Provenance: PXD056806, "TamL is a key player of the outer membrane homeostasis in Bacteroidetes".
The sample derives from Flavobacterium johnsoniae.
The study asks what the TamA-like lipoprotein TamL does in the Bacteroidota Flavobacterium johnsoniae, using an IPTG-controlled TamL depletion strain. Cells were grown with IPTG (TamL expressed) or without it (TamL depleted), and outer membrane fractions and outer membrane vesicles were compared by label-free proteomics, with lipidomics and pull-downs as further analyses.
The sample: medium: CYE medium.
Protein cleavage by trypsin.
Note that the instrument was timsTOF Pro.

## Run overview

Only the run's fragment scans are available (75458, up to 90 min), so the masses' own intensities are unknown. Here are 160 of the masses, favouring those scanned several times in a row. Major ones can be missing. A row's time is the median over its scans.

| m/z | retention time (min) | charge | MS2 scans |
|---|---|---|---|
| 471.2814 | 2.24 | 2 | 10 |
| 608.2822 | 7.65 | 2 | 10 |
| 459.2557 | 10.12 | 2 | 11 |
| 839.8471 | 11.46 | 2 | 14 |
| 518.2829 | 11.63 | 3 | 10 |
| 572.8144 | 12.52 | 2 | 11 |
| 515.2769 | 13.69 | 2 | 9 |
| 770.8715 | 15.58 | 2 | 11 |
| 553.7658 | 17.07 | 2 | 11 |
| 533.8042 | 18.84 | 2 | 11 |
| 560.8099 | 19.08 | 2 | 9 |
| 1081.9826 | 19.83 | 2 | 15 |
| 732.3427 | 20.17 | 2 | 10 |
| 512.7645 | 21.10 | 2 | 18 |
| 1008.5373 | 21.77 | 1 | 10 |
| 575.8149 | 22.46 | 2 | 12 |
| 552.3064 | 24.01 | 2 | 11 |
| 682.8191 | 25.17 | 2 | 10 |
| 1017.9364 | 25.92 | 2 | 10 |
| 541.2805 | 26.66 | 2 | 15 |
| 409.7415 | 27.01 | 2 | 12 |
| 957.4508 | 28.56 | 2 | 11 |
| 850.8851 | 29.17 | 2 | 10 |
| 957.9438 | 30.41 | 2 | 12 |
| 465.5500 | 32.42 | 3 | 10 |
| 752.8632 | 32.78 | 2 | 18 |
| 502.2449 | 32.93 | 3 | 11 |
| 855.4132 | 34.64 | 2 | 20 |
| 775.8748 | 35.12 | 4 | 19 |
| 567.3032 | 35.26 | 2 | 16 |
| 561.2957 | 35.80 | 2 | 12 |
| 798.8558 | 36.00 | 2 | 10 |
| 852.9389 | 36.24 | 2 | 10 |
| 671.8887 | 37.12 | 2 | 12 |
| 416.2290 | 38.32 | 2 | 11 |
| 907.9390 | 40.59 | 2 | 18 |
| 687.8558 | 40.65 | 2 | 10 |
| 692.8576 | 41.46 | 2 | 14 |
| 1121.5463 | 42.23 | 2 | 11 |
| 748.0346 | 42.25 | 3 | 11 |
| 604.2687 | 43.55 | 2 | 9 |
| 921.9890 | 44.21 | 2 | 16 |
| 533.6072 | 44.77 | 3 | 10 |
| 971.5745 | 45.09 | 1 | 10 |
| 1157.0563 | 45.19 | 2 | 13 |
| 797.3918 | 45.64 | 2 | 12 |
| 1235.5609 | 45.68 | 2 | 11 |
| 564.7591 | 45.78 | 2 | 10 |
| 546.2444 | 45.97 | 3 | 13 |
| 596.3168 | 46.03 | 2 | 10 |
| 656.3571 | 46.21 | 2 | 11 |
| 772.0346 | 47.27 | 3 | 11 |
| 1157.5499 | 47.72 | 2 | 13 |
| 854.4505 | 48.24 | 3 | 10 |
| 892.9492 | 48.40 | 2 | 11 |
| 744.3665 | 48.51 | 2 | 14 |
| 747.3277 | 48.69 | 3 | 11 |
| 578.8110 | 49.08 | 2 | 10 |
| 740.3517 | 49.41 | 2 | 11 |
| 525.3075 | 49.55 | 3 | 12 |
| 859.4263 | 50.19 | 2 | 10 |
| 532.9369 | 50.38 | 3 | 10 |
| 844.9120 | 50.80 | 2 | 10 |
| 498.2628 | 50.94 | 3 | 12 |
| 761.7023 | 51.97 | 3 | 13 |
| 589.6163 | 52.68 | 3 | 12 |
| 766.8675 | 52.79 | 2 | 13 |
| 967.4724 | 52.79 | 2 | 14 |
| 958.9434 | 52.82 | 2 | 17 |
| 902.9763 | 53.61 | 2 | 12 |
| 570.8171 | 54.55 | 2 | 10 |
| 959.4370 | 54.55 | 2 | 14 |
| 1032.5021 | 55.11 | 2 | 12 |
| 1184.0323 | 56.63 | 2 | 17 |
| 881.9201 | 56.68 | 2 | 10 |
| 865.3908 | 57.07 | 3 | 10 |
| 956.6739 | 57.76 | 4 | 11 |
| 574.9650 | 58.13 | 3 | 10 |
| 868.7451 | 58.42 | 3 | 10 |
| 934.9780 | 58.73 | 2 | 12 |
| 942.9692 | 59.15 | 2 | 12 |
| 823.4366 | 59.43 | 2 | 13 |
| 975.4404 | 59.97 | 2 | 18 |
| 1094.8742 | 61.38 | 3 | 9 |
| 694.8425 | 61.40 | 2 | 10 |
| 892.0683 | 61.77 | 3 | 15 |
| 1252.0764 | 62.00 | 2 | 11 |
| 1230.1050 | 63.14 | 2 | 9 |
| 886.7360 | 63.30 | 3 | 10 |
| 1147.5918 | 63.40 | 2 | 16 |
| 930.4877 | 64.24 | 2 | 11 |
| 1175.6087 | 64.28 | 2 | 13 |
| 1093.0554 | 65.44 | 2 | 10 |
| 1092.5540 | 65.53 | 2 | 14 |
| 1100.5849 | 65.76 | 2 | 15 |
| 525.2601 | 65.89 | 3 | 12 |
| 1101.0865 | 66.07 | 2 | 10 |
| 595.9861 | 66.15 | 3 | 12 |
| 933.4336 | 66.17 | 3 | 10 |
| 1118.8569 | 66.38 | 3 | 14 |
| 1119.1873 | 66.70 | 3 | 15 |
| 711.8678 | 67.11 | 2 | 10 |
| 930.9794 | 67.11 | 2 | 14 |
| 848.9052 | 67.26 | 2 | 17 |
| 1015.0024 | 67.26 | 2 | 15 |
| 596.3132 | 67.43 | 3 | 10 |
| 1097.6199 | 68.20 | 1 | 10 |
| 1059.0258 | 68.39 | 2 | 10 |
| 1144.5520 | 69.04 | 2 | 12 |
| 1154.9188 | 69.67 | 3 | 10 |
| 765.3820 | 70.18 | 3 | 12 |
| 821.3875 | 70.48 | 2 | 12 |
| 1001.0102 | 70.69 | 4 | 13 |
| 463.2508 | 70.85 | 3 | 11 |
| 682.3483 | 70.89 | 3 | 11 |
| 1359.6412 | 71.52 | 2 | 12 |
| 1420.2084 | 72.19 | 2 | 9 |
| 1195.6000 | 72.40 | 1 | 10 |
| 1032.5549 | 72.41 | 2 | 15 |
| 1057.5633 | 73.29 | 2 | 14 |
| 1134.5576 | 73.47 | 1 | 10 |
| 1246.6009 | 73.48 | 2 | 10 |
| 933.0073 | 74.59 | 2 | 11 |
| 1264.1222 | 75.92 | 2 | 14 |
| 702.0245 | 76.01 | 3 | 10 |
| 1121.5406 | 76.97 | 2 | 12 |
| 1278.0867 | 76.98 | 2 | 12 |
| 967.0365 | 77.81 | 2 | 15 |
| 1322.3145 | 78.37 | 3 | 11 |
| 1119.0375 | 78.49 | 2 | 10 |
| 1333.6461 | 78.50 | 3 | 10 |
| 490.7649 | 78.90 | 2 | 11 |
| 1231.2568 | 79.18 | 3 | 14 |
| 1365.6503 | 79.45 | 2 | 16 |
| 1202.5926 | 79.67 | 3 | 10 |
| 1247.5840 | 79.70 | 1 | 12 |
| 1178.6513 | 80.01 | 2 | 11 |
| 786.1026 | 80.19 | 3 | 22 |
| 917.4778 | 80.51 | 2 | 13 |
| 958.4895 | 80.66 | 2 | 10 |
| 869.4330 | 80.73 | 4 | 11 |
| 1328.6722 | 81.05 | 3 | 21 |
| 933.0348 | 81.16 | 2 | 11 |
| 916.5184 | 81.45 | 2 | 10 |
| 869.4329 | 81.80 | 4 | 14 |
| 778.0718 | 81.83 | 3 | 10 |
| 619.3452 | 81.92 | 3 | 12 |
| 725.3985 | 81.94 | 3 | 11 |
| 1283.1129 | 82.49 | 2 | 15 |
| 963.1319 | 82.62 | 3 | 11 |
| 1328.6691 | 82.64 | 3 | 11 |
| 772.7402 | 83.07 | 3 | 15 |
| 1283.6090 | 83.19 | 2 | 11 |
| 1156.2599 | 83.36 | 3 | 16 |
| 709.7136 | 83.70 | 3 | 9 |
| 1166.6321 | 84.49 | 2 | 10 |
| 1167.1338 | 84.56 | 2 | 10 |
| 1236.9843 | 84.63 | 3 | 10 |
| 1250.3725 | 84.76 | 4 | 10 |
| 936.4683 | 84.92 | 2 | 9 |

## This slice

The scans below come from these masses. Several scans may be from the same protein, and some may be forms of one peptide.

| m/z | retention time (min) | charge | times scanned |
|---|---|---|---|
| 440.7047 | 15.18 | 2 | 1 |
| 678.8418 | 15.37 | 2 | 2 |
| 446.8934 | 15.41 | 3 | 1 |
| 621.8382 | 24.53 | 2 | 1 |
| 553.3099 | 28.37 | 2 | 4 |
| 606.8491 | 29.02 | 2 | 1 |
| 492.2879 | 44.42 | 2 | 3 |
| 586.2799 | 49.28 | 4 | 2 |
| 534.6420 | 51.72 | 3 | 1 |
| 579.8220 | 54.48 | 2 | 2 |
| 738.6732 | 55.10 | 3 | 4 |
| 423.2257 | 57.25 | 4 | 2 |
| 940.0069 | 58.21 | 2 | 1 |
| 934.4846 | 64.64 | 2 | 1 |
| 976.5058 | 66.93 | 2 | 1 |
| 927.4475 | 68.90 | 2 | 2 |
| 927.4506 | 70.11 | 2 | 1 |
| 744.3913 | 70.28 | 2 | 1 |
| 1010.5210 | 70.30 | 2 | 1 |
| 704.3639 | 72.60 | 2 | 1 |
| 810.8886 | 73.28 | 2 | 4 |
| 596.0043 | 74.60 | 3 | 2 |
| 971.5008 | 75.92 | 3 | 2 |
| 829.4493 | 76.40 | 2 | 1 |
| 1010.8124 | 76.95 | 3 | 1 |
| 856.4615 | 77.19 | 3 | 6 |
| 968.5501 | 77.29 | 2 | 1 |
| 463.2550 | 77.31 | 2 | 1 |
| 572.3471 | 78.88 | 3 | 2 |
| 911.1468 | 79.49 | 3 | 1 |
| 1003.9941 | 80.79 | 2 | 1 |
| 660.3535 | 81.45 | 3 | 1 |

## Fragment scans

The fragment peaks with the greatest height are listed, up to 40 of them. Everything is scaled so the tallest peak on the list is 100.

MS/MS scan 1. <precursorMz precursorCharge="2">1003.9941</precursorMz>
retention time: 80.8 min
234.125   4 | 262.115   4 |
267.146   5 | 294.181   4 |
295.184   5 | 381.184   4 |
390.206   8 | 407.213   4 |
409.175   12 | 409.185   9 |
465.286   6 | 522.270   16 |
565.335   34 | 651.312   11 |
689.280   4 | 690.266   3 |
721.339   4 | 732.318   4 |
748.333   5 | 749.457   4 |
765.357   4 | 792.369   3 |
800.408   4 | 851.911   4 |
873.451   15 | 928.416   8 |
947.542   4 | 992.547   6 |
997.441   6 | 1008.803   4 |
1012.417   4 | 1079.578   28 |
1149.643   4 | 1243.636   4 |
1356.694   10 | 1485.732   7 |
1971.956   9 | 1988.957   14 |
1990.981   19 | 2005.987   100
Fragment ions: {"a2": 234.125, "b2": 262.115, "y2": 294.181, "b3": 409.185, "b4": 522.270, "y5": 565.335, "b5": 651.312, "b6-NH3": 748.333, "y7": 749.457, "b6": 765.357, "y15++": 873.451, "b7": 928.416, "y9": 992.547, "b8-H2O": 997.441, "y10": 1079.578, "y12": 1356.694, "y13": 1485.732}
Top hit: NFFLENYSNEAITGLFK, probability 0.99
Source protein: Uncharacterized protein (Fjoh_0344, A5FN39)

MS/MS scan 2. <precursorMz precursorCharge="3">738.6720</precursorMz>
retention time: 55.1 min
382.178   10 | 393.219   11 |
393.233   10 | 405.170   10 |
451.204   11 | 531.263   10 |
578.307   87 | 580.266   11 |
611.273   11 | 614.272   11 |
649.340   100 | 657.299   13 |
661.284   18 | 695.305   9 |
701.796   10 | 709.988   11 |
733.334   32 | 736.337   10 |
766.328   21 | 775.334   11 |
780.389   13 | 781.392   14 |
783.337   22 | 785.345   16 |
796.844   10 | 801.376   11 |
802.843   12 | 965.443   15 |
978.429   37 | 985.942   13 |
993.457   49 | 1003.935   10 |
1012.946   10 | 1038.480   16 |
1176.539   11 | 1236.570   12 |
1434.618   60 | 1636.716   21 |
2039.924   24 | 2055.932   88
Fragment ions: {"y7-NH3++": 382.178, "y3": 393.219, "y5": 578.307, "y6": 649.340, "y7": 780.389, "b15++": 783.337, "y15++": 801.376, "b9": 978.429, "y10": 1038.480, "b11": 1176.539, "y12": 1236.570, "b14": 1434.618, "b16": 1636.716, "b20": 2039.924, "y19": 2055.932}
Top hit: ASAGYYDHLPTSGNMAGQAFR, probability 0.90
Source protein: Fumarate hydratase class I (SAMN05444388_10878, A0A1M5RAY2)

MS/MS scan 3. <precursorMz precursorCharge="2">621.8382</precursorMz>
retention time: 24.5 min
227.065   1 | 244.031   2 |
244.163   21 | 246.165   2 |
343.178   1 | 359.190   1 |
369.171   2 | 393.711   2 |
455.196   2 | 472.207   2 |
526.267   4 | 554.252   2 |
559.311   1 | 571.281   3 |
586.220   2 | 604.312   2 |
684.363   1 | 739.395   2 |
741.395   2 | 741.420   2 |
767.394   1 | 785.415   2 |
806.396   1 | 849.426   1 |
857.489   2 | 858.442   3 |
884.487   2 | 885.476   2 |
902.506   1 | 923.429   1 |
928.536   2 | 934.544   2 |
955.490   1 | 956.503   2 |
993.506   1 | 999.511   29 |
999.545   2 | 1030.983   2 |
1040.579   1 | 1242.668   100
Fragment ions: {"y2": 244.163, "b3": 343.178, "y3": 359.190, "b4-NH3": 455.196, "b4": 472.207, "b5-NH3": 554.252, "y5": 559.311, "b5": 571.281, "b6": 684.363, "b7-H2O": 767.394, "b7": 785.415, "b8": 884.487, "b9": 999.511, "parent": 1242.668}
Top hit: GEREVLTVDPK, probability 0.99
Source protein: Fumarate hydratase class I (SAMN05444388_10878, A0A1M5RAY2)

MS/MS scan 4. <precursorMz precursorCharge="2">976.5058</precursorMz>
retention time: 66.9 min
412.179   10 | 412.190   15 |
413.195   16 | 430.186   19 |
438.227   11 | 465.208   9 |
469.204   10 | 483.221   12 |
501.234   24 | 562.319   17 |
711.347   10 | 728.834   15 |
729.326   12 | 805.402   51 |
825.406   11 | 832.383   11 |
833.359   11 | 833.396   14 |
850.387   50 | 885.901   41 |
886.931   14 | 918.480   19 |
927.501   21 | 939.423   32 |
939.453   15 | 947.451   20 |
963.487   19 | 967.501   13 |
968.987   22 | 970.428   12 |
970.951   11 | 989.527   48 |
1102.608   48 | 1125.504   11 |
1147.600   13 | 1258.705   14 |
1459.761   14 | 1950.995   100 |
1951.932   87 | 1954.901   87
Fragment ions: {"y6": 562.319, "y8": 805.402, "b8-H2O": 832.383, "b8-NH3": 833.359, "b8": 850.387, "y9": 918.480, "b9": 963.487, "parent-H2O++": 967.501, "y10": 989.527, "y11": 1102.608, "b11": 1147.600, "y13": 1258.705, "y15": 1459.761}
Top hit: LDYTNSGVIAIENGSLTGK, probability 0.90
Source protein: LVIVD repeat protein (Fjoh_2960, A5FFN4)

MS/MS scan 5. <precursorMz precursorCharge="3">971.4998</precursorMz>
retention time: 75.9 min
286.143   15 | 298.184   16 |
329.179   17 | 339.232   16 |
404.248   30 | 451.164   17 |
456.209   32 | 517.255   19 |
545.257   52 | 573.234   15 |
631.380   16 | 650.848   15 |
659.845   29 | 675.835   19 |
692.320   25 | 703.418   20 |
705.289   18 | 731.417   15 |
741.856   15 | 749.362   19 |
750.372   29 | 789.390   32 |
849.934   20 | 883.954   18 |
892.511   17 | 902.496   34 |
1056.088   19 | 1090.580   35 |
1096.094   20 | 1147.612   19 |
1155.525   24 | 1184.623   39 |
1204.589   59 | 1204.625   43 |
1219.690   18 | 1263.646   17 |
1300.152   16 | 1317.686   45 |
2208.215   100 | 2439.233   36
Fragment ions: {"b3": 286.143, "y4": 404.248, "b5-H2O": 456.209, "b6": 545.257, "y6": 631.380, "y14-NH3++": 650.848, "b13++": 692.320, "b7": 705.289, "b15-H2O++": 789.390, "y9": 902.496, "y21++": 1056.088, "y11": 1090.580, "y22-NH3++": 1096.094, "y12": 1147.612, "y23++": 1184.623, "y13": 1204.625, "y25++": 1263.646, "y14": 1317.686, "y22": 2208.215, "y24": 2439.233}
Top hit: DLGTSAC[+57.0215]PPYHLALVIGGTSAEANLSAVK, probability 0.99
Source protein: Fumarate hydratase class I (SAMN05444388_10878, A0A1M5RAY2)

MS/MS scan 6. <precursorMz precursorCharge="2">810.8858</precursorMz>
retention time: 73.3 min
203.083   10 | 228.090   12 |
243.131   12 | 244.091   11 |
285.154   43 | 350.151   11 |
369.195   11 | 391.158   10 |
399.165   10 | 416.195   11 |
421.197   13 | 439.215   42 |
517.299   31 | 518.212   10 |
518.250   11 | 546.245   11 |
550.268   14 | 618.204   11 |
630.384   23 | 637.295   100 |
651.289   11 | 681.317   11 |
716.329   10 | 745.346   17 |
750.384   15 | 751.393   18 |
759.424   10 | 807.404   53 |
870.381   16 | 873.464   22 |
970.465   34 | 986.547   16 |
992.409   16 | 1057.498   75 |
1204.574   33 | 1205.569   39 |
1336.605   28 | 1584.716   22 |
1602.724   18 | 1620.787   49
Fragment ions: {"y2-H2O": 243.131, "b2": 244.091, "b3": 391.158, "y5": 517.299, "b5-NH3": 618.204, "y6": 630.384, "b13++": 745.346, "y7": 759.424, "y8": 873.464, "y9": 986.547}
Top hit: NEFDELNEIGKAEL, probability 0.90
Source protein: DUF805 domain-containing protein (Fjoh_0838, A5FLN8)

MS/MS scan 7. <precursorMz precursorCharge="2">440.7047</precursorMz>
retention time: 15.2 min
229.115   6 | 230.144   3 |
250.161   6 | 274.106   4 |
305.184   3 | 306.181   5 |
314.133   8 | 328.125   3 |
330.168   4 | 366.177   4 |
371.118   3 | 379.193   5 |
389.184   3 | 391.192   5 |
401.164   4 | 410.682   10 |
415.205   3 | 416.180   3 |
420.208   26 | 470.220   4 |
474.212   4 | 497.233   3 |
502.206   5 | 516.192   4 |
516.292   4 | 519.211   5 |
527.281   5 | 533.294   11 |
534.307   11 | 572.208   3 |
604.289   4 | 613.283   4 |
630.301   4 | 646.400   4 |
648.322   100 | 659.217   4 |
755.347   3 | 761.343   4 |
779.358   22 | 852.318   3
Fragment ions: {"int(DGT)": 274.106, "y3": 305.184, "int(DIDG)": 401.164, "y4": 420.208, "y5": 533.294, "y6-H2O": 630.301, "y6": 648.322, "y7-H2O": 761.343, "y7": 779.358}
Top hit: TMDIDGTK, probability 0.90
Source protein: LVIVD repeat protein (Fjoh_2960, A5FFN4)

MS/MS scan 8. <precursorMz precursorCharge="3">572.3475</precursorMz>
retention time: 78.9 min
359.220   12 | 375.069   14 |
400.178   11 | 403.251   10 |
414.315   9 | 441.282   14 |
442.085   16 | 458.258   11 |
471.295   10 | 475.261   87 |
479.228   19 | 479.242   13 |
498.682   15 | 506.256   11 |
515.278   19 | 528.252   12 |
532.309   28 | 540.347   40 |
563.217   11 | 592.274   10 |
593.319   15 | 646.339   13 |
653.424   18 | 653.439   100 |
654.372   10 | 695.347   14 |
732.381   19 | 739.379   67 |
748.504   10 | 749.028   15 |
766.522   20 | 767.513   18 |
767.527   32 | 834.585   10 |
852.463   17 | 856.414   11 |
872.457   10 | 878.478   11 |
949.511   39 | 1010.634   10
Fragment ions: {"b4": 441.282, "int(LPIF)": 471.295, "y9++": 475.261, "y5": 479.228, "b5": 540.347, "b6": 653.439, "y7": 739.379, "b7-H2O": 748.504, "b7": 766.522, "y8": 852.463, "y9": 949.511}
Top hit: KAQIVILPIFLGSGMK, probability 0.90
Source protein: Uncharacterized protein (Fjoh_0344, A5FN39)

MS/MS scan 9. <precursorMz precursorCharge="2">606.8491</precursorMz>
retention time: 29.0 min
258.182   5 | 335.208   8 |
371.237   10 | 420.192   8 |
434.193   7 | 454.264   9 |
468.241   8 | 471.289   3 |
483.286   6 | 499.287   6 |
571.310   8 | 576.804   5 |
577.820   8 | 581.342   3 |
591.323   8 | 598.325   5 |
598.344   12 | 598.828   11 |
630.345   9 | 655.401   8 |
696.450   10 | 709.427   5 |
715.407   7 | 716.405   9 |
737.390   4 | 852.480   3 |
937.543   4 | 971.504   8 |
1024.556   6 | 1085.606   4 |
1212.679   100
Fragment ions: {"b4": 499.287, "parent-NH3++": 598.325, "b6": 709.427, "b8": 937.543, "y8": 971.504, "parent": 1212.679}
Top hit: KIEQPLLDEK, probability 0.90
Source protein: Uncharacterized protein (Fjoh_0344, A5FN39)

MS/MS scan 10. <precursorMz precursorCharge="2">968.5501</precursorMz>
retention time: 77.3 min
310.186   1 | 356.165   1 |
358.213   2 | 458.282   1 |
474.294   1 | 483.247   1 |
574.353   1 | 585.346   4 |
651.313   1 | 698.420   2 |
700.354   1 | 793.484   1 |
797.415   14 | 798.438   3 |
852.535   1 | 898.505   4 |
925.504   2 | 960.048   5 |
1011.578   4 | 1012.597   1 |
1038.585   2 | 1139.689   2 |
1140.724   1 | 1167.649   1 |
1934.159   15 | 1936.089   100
Fragment ions: {"b3": 358.213, "b5": 585.346, "b6": 698.420, "y7": 700.354, "y8": 797.415, "b8": 898.505, "y9": 925.504, "parent-NH3++": 960.048, "b9": 1011.578, "y10": 1038.585, "b10": 1139.689, "y11": 1167.649, "parent": 1936.089}
Top hit: FPLVQIAEIKPPVDANGK, probability 0.90
Source protein: LVIVD repeat protein (Fjoh_2960, A5FFN4)

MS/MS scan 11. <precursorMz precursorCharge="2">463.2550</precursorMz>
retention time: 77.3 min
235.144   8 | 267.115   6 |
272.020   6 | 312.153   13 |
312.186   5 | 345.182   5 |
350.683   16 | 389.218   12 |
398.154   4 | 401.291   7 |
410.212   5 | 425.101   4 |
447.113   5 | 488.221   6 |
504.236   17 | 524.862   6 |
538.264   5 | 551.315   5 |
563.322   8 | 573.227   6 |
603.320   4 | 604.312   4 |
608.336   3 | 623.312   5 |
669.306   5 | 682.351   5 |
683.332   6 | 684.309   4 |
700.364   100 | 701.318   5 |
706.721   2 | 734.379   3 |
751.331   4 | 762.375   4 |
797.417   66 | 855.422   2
Fragment ions: {"y7++": 350.683, "y4": 389.218, "y5": 504.236, "y6": 603.320, "b6": 608.336, "y7-H2O": 682.351, "y7-NH3": 683.332, "y7": 700.364, "b8-NH3": 762.375, "y8": 797.417}
Top hit: KPPVDANGK, probability 0.90
Source protein: LVIVD repeat protein (Fjoh_2960, A5FFN4)

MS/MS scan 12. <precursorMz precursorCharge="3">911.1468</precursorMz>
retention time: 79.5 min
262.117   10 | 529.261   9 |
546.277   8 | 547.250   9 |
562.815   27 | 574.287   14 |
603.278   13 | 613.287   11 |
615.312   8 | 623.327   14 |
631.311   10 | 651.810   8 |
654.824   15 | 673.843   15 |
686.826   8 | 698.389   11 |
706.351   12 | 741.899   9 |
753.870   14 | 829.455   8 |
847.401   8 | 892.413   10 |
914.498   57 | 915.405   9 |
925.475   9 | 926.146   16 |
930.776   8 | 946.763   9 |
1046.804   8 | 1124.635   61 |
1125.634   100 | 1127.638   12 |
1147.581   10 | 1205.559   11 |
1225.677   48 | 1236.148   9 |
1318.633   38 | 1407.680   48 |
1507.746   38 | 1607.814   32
Fragment ions: {"b2": 262.117, "b5": 547.250, "y11++": 562.815, "int(PTSMTI)": 631.311, "y14++": 698.389, "b8": 892.413, "y9": 914.498, "y11": 1124.635, "b11-H2O": 1205.559, "y12": 1225.677, "b12-H2O": 1318.633, "b13": 1407.680, "b15": 1607.814}
Top hit: FNPTSMTITETIAVTPLPLSNDAAVK, probability 0.90
Source protein: Hypothetical lipoprotein (Fjoh_3180, A5FF18)

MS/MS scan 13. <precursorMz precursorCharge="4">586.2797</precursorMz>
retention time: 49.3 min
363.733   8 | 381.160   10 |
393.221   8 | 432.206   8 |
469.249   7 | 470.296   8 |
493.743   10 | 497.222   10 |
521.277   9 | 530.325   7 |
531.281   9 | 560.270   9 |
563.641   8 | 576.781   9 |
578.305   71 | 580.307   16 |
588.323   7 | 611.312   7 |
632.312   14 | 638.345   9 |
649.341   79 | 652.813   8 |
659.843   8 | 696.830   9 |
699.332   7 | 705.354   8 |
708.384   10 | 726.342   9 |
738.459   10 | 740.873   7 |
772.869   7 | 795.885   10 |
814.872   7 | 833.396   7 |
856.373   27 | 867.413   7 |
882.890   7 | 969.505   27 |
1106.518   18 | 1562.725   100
Against scan 2, this peptide measures about 128.10 Da heavier. Recurring here: scan 2's y3 and y6. Moved by the same mass: scan 2's b9 to 1106.518 (b10 here), b14 to 1562.725 (b15 here).
Fragment ions: {"y3": 393.221, "b9++": 497.222, "y4": 521.277, "b6-H2O": 560.270, "b6": 578.305, "y6-NH3": 632.312, "y6": 649.341, "b12++": 652.813, "b15-H2O++": 772.869, "b8": 856.373, "b17++": 882.890, "b10": 1106.518, "b15": 1562.725}
Top hit: KASAGYYDHLPTSGNMAGQAFR, probability 0.90
Source protein: Fumarate hydratase class I (SAMN05444388_10878, A0A1M5RAY2)

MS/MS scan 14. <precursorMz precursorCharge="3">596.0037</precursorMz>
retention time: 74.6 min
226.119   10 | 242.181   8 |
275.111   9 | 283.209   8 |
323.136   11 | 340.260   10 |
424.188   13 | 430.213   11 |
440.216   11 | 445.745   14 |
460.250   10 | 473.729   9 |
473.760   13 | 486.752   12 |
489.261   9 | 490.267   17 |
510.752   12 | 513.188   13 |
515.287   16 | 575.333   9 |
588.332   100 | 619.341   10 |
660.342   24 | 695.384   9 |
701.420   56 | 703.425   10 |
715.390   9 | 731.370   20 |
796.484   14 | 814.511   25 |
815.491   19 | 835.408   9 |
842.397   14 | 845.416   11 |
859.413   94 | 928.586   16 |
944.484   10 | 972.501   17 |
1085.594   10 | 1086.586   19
Fragment ions: {"int(LLL)": 340.260, "b8++": 430.213, "b9++": 486.752, "y4": 489.261, "b5": 515.287, "y5": 588.332, "y6": 701.420, "y7-H2O": 796.484, "y7": 814.511, "b8-NH3": 842.397, "b8": 859.413, "b9": 972.501, "b10": 1085.594}
Top hit: KLSDASQELLLVLDNK, probability 0.90
Source protein: Beta-N-acetylglucosaminidase-like protein Glycoside hydrolase family 20 (Fjoh_4556, A5FB64)

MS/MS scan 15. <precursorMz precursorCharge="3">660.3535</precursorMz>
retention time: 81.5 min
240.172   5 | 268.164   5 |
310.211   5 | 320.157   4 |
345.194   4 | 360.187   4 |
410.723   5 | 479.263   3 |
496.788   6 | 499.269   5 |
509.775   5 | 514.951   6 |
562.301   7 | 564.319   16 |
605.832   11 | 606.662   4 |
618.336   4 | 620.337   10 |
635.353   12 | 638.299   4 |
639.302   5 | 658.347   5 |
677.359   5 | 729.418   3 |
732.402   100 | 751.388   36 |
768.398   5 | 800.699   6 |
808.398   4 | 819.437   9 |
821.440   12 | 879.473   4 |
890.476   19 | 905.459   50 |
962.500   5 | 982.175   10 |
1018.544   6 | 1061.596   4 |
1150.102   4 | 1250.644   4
Fragment ions: {"int(PGL)": 268.164, "b3": 310.211, "y4": 564.319, "y12-H2O++": 605.832, "b5": 620.337, "y5": 635.353, "int(PVYFM)": 638.299, "y6": 732.402, "b6": 751.388, "y7": 819.437, "y8": 890.476, "b8": 905.459, "b9": 1018.544}
Top hit: IPVYFMPGLAASPAIFER, probability 0.98
Source protein: Pimeloyl-ACP methyl ester carboxylesterase (SAMN05444388_10383, A0A1M7DX26)

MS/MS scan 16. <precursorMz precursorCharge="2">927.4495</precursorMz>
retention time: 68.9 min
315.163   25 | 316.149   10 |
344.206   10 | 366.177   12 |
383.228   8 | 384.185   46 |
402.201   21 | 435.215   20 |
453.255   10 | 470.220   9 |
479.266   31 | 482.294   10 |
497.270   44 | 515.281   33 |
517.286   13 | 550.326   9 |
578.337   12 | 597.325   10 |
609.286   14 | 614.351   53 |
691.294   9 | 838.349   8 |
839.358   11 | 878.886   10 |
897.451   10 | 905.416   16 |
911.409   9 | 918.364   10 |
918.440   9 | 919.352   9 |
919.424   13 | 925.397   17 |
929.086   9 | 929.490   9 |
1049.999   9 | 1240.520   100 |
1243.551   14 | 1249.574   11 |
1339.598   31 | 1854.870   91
Fragment ions: {"b3": 315.163, "b4-H2O": 384.185, "b4": 402.201, "b5-H2O": 497.270, "b5": 515.281, "parent-H2O++": 918.440, "y12": 1339.598}
Top hit: KGESIFTGADDAEWLSK, probability 0.60; alternatively NSLSLVNSISFEDANDK isolated at M+1, probability 0.10; alternatively NSLSLVNSISFEDGNEK isolated at M+1, probability 0.05; alternatively none of these, probability 0.25
The evidence is split between these peptides.
Source protein: Fumarate hydratase class I (SAMN05444388_10878, A0A1M5RAY2), if the peptide is right

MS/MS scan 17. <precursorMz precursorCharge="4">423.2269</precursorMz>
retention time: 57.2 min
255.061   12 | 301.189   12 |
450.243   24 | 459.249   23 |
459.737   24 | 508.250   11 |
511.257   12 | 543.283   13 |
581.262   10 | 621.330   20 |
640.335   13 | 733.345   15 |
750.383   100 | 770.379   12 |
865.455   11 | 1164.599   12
Fragment ions: {"b3": 301.189, "y8-H2O++": 459.249, "y8-NH3++": 459.737, "y4": 508.250, "y5": 621.330, "y6-NH3": 733.345, "y6": 750.383}
Top hit: AKTPEDLGKELFEGR, probability 0.90
Source protein: Cytochrome c (SAMN05444388_108134, A0A1M5RGK7)

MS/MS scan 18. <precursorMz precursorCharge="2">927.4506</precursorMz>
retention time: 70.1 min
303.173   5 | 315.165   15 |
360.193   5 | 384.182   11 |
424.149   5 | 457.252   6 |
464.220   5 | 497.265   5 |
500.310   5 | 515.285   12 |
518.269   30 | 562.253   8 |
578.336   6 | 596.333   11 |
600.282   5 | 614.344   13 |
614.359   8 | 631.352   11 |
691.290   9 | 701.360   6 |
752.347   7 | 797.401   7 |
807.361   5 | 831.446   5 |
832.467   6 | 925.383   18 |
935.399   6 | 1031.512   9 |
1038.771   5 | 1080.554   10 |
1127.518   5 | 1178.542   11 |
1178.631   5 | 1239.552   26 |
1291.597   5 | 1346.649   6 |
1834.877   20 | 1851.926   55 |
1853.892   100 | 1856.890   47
Fragment ions: {"b3": 315.165, "b4-H2O": 384.182, "b5-H2O": 497.265, "b5": 515.285, "parent": 1853.892}
Top hit: KGESIFTGADDAEWLSK, probability 0.60; alternatively NSLSLVNSISFEDGNEK isolated at M+1, probability 0.10; alternatively NSLSLVNSISFEDANDK isolated at M+1, probability 0.05; alternatively none of these, probability 0.25
The evidence is split between these peptides.
Source protein: Fumarate hydratase class I (SAMN05444388_10878, A0A1M5RAY2), if the peptide is right
Likely interfering peptide: LADTYLM[+15.9949]EAEALGGTGAR, charge 2, m/z 927.95; its peaks: y6 518.269, y7 631.352, y11 1031.512, y12 1178.542

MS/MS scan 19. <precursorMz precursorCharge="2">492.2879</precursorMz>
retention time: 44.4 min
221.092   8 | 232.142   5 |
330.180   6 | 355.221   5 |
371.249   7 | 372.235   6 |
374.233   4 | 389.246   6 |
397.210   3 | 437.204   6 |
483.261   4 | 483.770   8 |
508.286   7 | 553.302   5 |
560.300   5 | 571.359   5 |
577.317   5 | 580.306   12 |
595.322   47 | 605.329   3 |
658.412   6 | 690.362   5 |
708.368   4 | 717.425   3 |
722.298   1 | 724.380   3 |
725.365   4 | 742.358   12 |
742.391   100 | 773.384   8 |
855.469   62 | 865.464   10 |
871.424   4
Fragment ions: {"int(YG)": 221.092, "y2": 232.142, "b3-H2O": 371.249, "b3-NH3": 372.235, "parent-NH3++": 483.770, "y4": 508.286, "b5-H2O": 571.359, "y5-H2O": 577.317, "y5": 595.322, "y6-H2O": 724.380, "y6-NH3": 725.365, "y6": 742.391, "y7": 855.469}
Top hit: KLFSIYGR, probability 0.99
Source protein: Uncharacterized protein (Fjoh_0344, A5FN39)

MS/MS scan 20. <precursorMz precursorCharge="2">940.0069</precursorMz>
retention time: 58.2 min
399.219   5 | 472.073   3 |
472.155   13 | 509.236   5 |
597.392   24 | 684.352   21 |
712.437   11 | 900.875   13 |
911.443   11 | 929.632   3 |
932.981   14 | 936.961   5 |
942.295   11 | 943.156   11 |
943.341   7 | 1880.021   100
Fragment ions: {"b5": 597.392, "b6": 712.437, "y7": 911.443}
Top hit: IKELLDAGKPMPEYFK, probability 0.60; alternatively none of these, probability 0.40
Source protein: Fumarate hydratase class I (SAMN05444388_10878, A0A1M5RAY2), if the peptide is right

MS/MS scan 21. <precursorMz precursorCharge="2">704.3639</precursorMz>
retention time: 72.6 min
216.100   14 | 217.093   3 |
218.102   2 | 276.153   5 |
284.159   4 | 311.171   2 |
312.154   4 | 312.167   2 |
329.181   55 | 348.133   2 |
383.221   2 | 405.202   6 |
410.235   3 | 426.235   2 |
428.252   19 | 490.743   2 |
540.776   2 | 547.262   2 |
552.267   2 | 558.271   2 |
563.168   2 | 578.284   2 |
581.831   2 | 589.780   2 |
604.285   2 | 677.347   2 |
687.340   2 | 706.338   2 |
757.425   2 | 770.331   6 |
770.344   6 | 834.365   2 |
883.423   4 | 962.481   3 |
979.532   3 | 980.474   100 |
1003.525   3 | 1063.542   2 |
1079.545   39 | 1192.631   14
Fragment ions: {"b2": 216.100, "y2": 276.153, "b3-H2O": 311.171, "b3-NH3": 312.154, "b3": 329.181, "y3": 405.202, "b4-H2O": 410.235, "b4": 428.252, "y8++": 490.743, "y4": 552.267, "y6": 770.344, "y7": 883.423, "y8-H2O": 962.481, "y8": 980.474, "b9": 1003.525, "y9": 1079.545, "y10": 1192.631}
Top hit: SQIVPISMFEEK, probability 0.99
Source protein: Fumarate hydratase class I (SAMN05444388_10878, A0A1M5RAY2)

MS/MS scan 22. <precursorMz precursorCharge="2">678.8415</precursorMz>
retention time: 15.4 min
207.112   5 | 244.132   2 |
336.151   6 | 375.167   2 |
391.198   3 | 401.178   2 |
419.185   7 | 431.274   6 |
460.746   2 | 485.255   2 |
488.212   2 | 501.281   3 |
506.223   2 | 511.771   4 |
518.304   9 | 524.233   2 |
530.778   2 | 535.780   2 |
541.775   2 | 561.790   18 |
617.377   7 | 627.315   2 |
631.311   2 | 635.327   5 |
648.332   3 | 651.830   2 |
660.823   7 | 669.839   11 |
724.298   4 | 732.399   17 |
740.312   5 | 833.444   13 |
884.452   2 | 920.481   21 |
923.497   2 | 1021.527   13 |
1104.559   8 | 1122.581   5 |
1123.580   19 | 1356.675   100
Fragment ions: {"a2": 207.112, "b3": 336.151, "y4": 431.274, "y9++": 460.746, "y5-NH3": 501.281, "b5-H2O": 506.223, "y5": 518.304, "b5": 524.233, "y11++": 561.790, "y6": 617.377, "y12++": 635.327, "parent-H2O++": 669.839, "y7": 732.399, "b7": 740.312, "y8": 833.444, "y9": 920.481, "y10": 1021.527, "y11-H2O": 1104.559, "y11": 1122.581, "parent": 1356.675}
Top hit: SFTTSTDVSGAKR, probability 0.99
Source protein: LVIVD repeat protein (Fjoh_2960, A5FFN4)

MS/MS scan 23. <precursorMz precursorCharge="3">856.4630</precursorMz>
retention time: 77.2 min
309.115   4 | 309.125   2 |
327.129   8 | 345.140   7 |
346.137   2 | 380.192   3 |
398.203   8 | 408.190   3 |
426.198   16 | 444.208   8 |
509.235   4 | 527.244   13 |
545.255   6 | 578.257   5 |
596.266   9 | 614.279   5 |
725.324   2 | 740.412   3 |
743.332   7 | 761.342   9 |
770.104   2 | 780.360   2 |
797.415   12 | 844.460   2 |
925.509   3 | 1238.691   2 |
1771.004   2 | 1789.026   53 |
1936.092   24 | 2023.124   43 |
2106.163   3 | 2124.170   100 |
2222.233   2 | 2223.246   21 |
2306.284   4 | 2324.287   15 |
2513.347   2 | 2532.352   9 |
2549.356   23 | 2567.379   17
Fragment ions: {"b3-H2O": 327.129, "b3": 345.140, "b4-H2O": 426.198, "b4": 444.208, "b5-H2O": 527.244, "b5": 545.255, "b6-H2O": 614.279, "y14++": 740.412, "b7-H2O": 761.342, "y8": 797.415, "y9": 925.509, "y17-H2O": 1771.004, "y17": 1789.026, "y18": 1936.092, "y19": 2023.124, "y20-H2O": 2106.163, "y20": 2124.170, "y21": 2223.246, "y22-H2O": 2306.284, "y22": 2324.287, "parent": 2567.379}
Top hit: ENTVTSFPLVQIAEIKPPVDANGK, probability 0.90
Source protein: LVIVD repeat protein (Fjoh_2960, A5FFN4)

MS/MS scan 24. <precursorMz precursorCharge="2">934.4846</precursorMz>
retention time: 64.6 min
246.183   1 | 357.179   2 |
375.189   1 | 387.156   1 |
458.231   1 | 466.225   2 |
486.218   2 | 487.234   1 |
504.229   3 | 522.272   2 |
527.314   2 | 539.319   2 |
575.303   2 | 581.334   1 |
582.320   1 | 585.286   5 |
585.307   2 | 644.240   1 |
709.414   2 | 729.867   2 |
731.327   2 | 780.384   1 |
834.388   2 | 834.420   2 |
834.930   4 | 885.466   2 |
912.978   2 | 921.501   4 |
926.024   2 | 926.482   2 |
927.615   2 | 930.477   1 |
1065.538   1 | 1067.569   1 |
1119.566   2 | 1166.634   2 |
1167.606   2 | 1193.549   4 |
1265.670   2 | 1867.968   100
Fragment ions: -
Top hit: not identified

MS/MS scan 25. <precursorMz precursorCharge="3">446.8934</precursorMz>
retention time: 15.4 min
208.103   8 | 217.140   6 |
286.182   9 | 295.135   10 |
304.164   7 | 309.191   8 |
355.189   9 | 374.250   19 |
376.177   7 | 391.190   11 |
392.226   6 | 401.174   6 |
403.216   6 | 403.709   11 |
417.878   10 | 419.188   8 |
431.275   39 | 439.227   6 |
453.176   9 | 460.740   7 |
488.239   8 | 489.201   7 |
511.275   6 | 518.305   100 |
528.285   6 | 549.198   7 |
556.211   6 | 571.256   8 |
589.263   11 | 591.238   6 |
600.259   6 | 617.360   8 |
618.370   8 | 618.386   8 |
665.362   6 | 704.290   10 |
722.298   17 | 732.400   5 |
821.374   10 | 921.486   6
Fragment ions: {"y6++": 309.191, "y3": 374.250, "b4": 419.188, "y4": 431.275, "y9++": 460.740, "y10++": 511.275, "y5": 518.305, "b6-H2O": 589.263, "b7-H2O": 704.290, "b7": 722.298, "y7": 732.400, "b8": 821.374}
Top hit: SFT[-18.0106]TSTDVSGAKR, probability 0.45; alternatively S[-18.0106]FTTSTDVSGAKR, probability 0.30; alternatively SFTT[-18.0106]STDVSGAKR, probability 0.10; alternatively none of these, probability 0.15
These differ only in where the modification sits.
Source protein: LVIVD repeat protein (Fjoh_2960, A5FFN4)

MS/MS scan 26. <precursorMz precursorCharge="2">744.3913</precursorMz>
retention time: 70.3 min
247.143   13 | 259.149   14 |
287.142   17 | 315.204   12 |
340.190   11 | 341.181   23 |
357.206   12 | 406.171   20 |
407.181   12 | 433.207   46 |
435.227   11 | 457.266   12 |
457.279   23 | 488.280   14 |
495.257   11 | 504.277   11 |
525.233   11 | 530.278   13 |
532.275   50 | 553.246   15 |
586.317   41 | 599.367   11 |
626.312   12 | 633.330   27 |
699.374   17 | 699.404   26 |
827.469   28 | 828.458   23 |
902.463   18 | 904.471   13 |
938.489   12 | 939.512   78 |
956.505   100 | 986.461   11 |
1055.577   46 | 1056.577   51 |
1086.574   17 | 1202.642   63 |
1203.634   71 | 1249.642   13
Fragment ions: {"int(FV)": 247.143, "y3-NH3": 341.181, "b4": 433.207, "y4": 457.279, "b5": 532.275, "y5": 586.317, "y6": 699.404, "y7": 827.469, "b8": 902.463, "y8-H2O": 938.489, "y8": 956.505, "y9": 1055.577, "y9 13C": 1056.577, "y10": 1202.642}
Top hit: DGIFVEQLEVNPK, probability 0.99
Source protein: Fumarate hydratase class I (SAMN05444388_10878, A0A1M5RAY2)

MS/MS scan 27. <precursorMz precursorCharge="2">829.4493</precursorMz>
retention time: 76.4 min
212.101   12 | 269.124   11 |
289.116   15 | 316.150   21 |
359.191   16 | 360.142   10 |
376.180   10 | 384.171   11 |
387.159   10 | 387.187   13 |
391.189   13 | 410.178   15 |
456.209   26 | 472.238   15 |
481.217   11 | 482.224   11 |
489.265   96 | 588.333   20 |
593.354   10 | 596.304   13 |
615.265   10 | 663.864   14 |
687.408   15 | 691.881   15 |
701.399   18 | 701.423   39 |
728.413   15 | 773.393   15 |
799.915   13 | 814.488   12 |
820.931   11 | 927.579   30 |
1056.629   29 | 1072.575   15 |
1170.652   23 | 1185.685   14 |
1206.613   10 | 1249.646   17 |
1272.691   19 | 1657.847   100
Compared with scan 14, this peptide measures about 128.11 Da lighter. Recurring here: that scan's y4, y5 and y6. Shifted by that mass: that scan's b5 to 387.187 (b4 here).
Fragment ions: {"b3": 316.150, "a4": 359.191, "y3": 376.180, "b4": 387.187, "b5-H2O": 456.209, "y4-NH3": 472.238, "y4": 489.265, "y5": 588.333, "y6": 701.423, "y7": 814.488, "parent-NH3++": 820.931, "y8": 927.579, "y9": 1056.629}
Top hit: LSDASQELLLVLDNK, probability 0.99
Source protein: Beta-N-acetylglucosaminidase-like protein Glycoside hydrolase family 20 (Fjoh_4556, A5FB64)

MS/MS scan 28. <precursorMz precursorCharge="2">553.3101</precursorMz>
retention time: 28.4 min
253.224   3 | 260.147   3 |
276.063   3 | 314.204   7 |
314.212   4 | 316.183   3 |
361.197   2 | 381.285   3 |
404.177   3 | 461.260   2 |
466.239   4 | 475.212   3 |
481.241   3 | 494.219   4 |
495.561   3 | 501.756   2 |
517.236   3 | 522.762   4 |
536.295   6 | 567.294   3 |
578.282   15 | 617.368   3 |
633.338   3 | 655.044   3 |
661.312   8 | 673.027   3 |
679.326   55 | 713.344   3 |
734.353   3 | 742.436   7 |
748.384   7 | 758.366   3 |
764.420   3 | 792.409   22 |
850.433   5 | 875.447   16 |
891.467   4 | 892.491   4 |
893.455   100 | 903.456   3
Fragment ions: {"b3": 314.204, "y6": 578.282, "y7-H2O": 661.312, "y7": 679.326, "y8": 792.409, "y9-H2O": 875.447, "y9": 893.455}
Top hit: VITLTGGTSEK, probability 0.90
Source protein: Beta-N-acetylglucosaminidase-like protein Glycoside hydrolase family 20 (Fjoh_4556, A5FB64)

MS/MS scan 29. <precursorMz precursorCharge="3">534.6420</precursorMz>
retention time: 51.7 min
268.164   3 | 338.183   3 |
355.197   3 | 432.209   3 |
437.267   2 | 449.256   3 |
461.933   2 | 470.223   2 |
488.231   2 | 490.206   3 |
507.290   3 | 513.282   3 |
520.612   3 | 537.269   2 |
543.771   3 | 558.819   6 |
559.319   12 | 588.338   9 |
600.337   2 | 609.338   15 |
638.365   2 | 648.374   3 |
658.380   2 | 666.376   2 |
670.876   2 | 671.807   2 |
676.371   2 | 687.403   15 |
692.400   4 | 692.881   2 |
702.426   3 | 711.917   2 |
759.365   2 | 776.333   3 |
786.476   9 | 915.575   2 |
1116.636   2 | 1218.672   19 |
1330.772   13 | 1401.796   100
Fragment ions: {"int(TSDK)": 432.209, "b9-H2O++": 449.256, "y11++": 558.819, "y6": 588.338, "y12-H2O++": 600.337, "y12++": 609.338, "b13++": 658.380, "y7": 687.403, "y14-H2O++": 692.400, "y14-NH3++": 692.881, "y8": 786.476, "y11": 1116.636, "y13": 1330.772, "y14": 1401.796}
Top hit: SIALTSDKVVTLSGT[-18.0106]K, probability 0.60; alternatively SIALTSDKVVT[-18.0106]LSGTK, probability 0.15; alternatively SIALTSDKVVTLS[-18.0106]GTK, probability 0.10; alternatively none of these, probability 0.15
These differ only in where the modification sits.
Source protein: LVIVD repeat protein (Fjoh_2960, A5FFN4)

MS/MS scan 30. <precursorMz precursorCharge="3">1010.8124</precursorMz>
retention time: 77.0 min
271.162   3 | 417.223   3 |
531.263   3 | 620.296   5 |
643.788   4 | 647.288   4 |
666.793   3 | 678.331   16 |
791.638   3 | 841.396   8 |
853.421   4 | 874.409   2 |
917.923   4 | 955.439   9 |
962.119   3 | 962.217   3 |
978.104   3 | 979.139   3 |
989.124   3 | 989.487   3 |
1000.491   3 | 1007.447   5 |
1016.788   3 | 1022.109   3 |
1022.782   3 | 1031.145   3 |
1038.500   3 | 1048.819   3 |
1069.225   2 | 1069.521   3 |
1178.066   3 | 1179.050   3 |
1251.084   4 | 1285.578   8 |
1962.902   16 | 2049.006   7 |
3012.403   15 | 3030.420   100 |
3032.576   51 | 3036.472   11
Fragment ions: {"y3": 417.223, "y4": 531.263, "y5": 678.331, "y6": 841.396, "b16++": 917.923, "y7": 955.439, "b18++": 1038.500, "b17": 1962.902, "parent": 3030.420}
Top hit: IKDIGAQC[+57.0215]ETAEEFIEQINYFNQNR, probability 0.90
Source protein: Uncharacterized protein (Fjoh_0344, A5FN39)

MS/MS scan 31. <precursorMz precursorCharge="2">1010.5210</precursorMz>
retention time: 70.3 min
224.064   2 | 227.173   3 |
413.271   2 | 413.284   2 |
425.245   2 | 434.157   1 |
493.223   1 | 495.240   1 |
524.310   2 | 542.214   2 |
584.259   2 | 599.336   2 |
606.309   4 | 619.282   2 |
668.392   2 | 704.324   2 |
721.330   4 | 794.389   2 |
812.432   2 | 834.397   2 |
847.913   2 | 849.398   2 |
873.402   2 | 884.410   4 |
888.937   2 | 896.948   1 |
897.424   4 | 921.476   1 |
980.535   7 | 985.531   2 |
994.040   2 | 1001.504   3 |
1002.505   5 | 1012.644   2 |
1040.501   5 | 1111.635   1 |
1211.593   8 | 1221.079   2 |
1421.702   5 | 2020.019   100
Fragment ions: {"b2": 227.173, "b4": 413.271, "y5": 493.223, "b5-H2O": 524.310, "b6": 599.336, "y6": 606.309, "y7": 721.330, "y17++": 847.913, "y8": 884.410, "y18++": 897.424, "b10": 980.535, "parent-H2O++": 1001.504, "y10": 1040.501, "y14": 1421.702, "parent": 2020.019}
Top hit: LLVSEGPNGLGVYDIN[+0.9840]SGSK, probability 0.80; alternatively none of these, probability 0.20
Source protein: LVIVD repeat protein (Fjoh_2960, A5FFN4), if the peptide is right

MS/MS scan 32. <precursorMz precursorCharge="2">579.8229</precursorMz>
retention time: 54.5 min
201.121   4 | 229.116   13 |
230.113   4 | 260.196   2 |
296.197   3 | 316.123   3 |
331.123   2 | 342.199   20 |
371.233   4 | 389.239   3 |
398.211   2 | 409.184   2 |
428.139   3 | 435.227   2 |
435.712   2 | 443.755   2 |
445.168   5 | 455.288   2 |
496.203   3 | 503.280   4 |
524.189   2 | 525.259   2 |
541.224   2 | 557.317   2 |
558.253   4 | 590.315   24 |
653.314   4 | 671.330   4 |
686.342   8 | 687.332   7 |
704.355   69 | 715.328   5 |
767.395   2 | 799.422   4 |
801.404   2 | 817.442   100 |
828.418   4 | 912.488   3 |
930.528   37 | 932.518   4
Fragment ions: {"a2": 201.121, "b2": 229.116, "y2": 260.196, "int(NSN)": 316.123, "int(SNE)": 331.123, "b3": 342.199, "y3-H2O": 371.233, "y3": 389.239, "int(NSNE)": 445.168, "b4": 455.288, "y4": 503.280, "y5": 590.315, "y6-H2O": 686.342, "y6-NH3": 687.332, "y6": 704.355, "y7-H2O": 799.422, "y7": 817.442, "y8": 930.528}
Top hit: DLILNSNEIK, probability 0.99
Source protein: LVIVD repeat protein (Fjoh_2960, A5FFN4)

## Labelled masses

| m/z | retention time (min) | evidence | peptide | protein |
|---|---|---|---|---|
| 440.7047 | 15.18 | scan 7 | TMDIDGTK | LVIVD repeat protein (A5FFN4) |
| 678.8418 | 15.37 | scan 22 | SFTTSTDVSGAKR | LVIVD repeat protein (A5FFN4) |
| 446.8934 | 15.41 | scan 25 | SFT[-18.0106]TSTDVSGAKR (site uncertain) | LVIVD repeat protein (A5FFN4) |
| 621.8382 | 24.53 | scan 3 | GEREVLTVDPK | Fumarate hydratase class I (A0A1M5RAY2) |
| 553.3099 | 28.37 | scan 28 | VITLTGGTSEK | Beta-N-acetylglucosaminidase-like protein Glycoside hydrolase family 20 (A5FB64) |
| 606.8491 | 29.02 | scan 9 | KIEQPLLDEK | Uncharacterized protein (A5FN39) |
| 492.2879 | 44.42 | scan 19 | KLFSIYGR | Uncharacterized protein (A5FN39) |
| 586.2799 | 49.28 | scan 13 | KASAGYYDHLPTSGNMAGQAFR | Fumarate hydratase class I (A0A1M5RAY2) |
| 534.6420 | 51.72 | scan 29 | SIALTSDKVVTLSGT[-18.0106]K (site uncertain) | LVIVD repeat protein (A5FFN4) |
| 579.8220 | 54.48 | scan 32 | DLILNSNEIK | LVIVD repeat protein (A5FFN4) |
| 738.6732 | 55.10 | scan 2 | ASAGYYDHLPTSGNMAGQAFR | Fumarate hydratase class I (A0A1M5RAY2) |
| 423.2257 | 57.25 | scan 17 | AKTPEDLGKELFEGR | Cytochrome c (A0A1M5RGK7) |
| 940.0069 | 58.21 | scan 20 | IKELLDAGKPMPEYFK (uncertain) | Fumarate hydratase class I (A0A1M5RAY2), if the peptide is right |
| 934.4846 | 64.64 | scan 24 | unlabelled | - |
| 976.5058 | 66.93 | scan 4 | LDYTNSGVIAIENGSLTGK | LVIVD repeat protein (A5FFN4) |
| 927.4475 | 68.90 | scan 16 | KGESIFTGADDAEWLSK (uncertain) | Fumarate hydratase class I (A0A1M5RAY2), if the peptide is right |
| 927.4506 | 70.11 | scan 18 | KGESIFTGADDAEWLSK (uncertain) | Fumarate hydratase class I (A0A1M5RAY2), if the peptide is right |
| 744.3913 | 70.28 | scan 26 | DGIFVEQLEVNPK | Fumarate hydratase class I (A0A1M5RAY2) |
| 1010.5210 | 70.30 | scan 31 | LLVSEGPNGLGVYDIN[+0.9840]SGSK (uncertain) | LVIVD repeat protein (A5FFN4), if the peptide is right |
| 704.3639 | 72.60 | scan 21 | SQIVPISMFEEK | Fumarate hydratase class I (A0A1M5RAY2) |
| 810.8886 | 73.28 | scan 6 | NEFDELNEIGKAEL | DUF805 domain-containing protein (A5FLN8) |
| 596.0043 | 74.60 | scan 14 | KLSDASQELLLVLDNK | Beta-N-acetylglucosaminidase-like protein Glycoside hydrolase family 20 (A5FB64) |
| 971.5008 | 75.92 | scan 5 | DLGTSAC[+57.0215]PPYHLALVIGGTSAEANLSAVK | Fumarate hydratase class I (A0A1M5RAY2) |
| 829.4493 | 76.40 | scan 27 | LSDASQELLLVLDNK | Beta-N-acetylglucosaminidase-like protein Glycoside hydrolase family 20 (A5FB64) |
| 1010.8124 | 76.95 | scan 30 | IKDIGAQC[+57.0215]ETAEEFIEQINYFNQNR | Uncharacterized protein (A5FN39) |
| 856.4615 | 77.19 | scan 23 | ENTVTSFPLVQIAEIKPPVDANGK | LVIVD repeat protein (A5FFN4) |
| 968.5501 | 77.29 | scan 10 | FPLVQIAEIKPPVDANGK | LVIVD repeat protein (A5FFN4) |
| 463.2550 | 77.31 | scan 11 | KPPVDANGK | LVIVD repeat protein (A5FFN4) |
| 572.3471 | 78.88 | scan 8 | KAQIVILPIFLGSGMK | Uncharacterized protein (A5FN39) |
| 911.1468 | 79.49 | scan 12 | FNPTSMTITETIAVTPLPLSNDAAVK | Hypothetical lipoprotein (A5FF18) |
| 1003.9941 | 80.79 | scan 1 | NFFLENYSNEAITGLFK | Uncharacterized protein (A5FN39) |
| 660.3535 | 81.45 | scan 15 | IPVYFMPGLAASPAIFER | Pimeloyl-ACP methyl ester carboxylesterase (A0A1M7DX26) |

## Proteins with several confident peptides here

- Scans 1, 8, 9, 19 and 30: 5 peptides of Uncharacterized protein (Fjoh_0344, A5FN39). These scans cover residues 160-167, 181-190, 263-278, 306-330 and 342-358 of its 370 residues.
- Scans 2, 3, 5, 13, 21 and 26: 6 peptides of Fumarate hydratase class I (SAMN05444388_10878, A0A1M5RAY2). These scans cover residues 33-43, 145-156, 216-266 and 329-341 of its 534 residues. Scans 16, 18 and 20 may belong here too.
- Scans 4, 7, 10, 11, 22, 23, 25, 29 and 32: 8 peptides of LVIVD repeat protein (Fjoh_2960, A5FFN4). These scans cover residues 47-65, 68-91, 240-255, 270-290 and 410-419 of its 540 residues. Scan 31 may belong here too.
- Scans 14, 27 and 28: 3 peptides of Beta-N-acetylglucosaminidase-like protein Glycoside hydrolase family 20 (Fjoh_4556, A5FB64). These scans cover residues 267-277 and 638-653 of its 688 residues.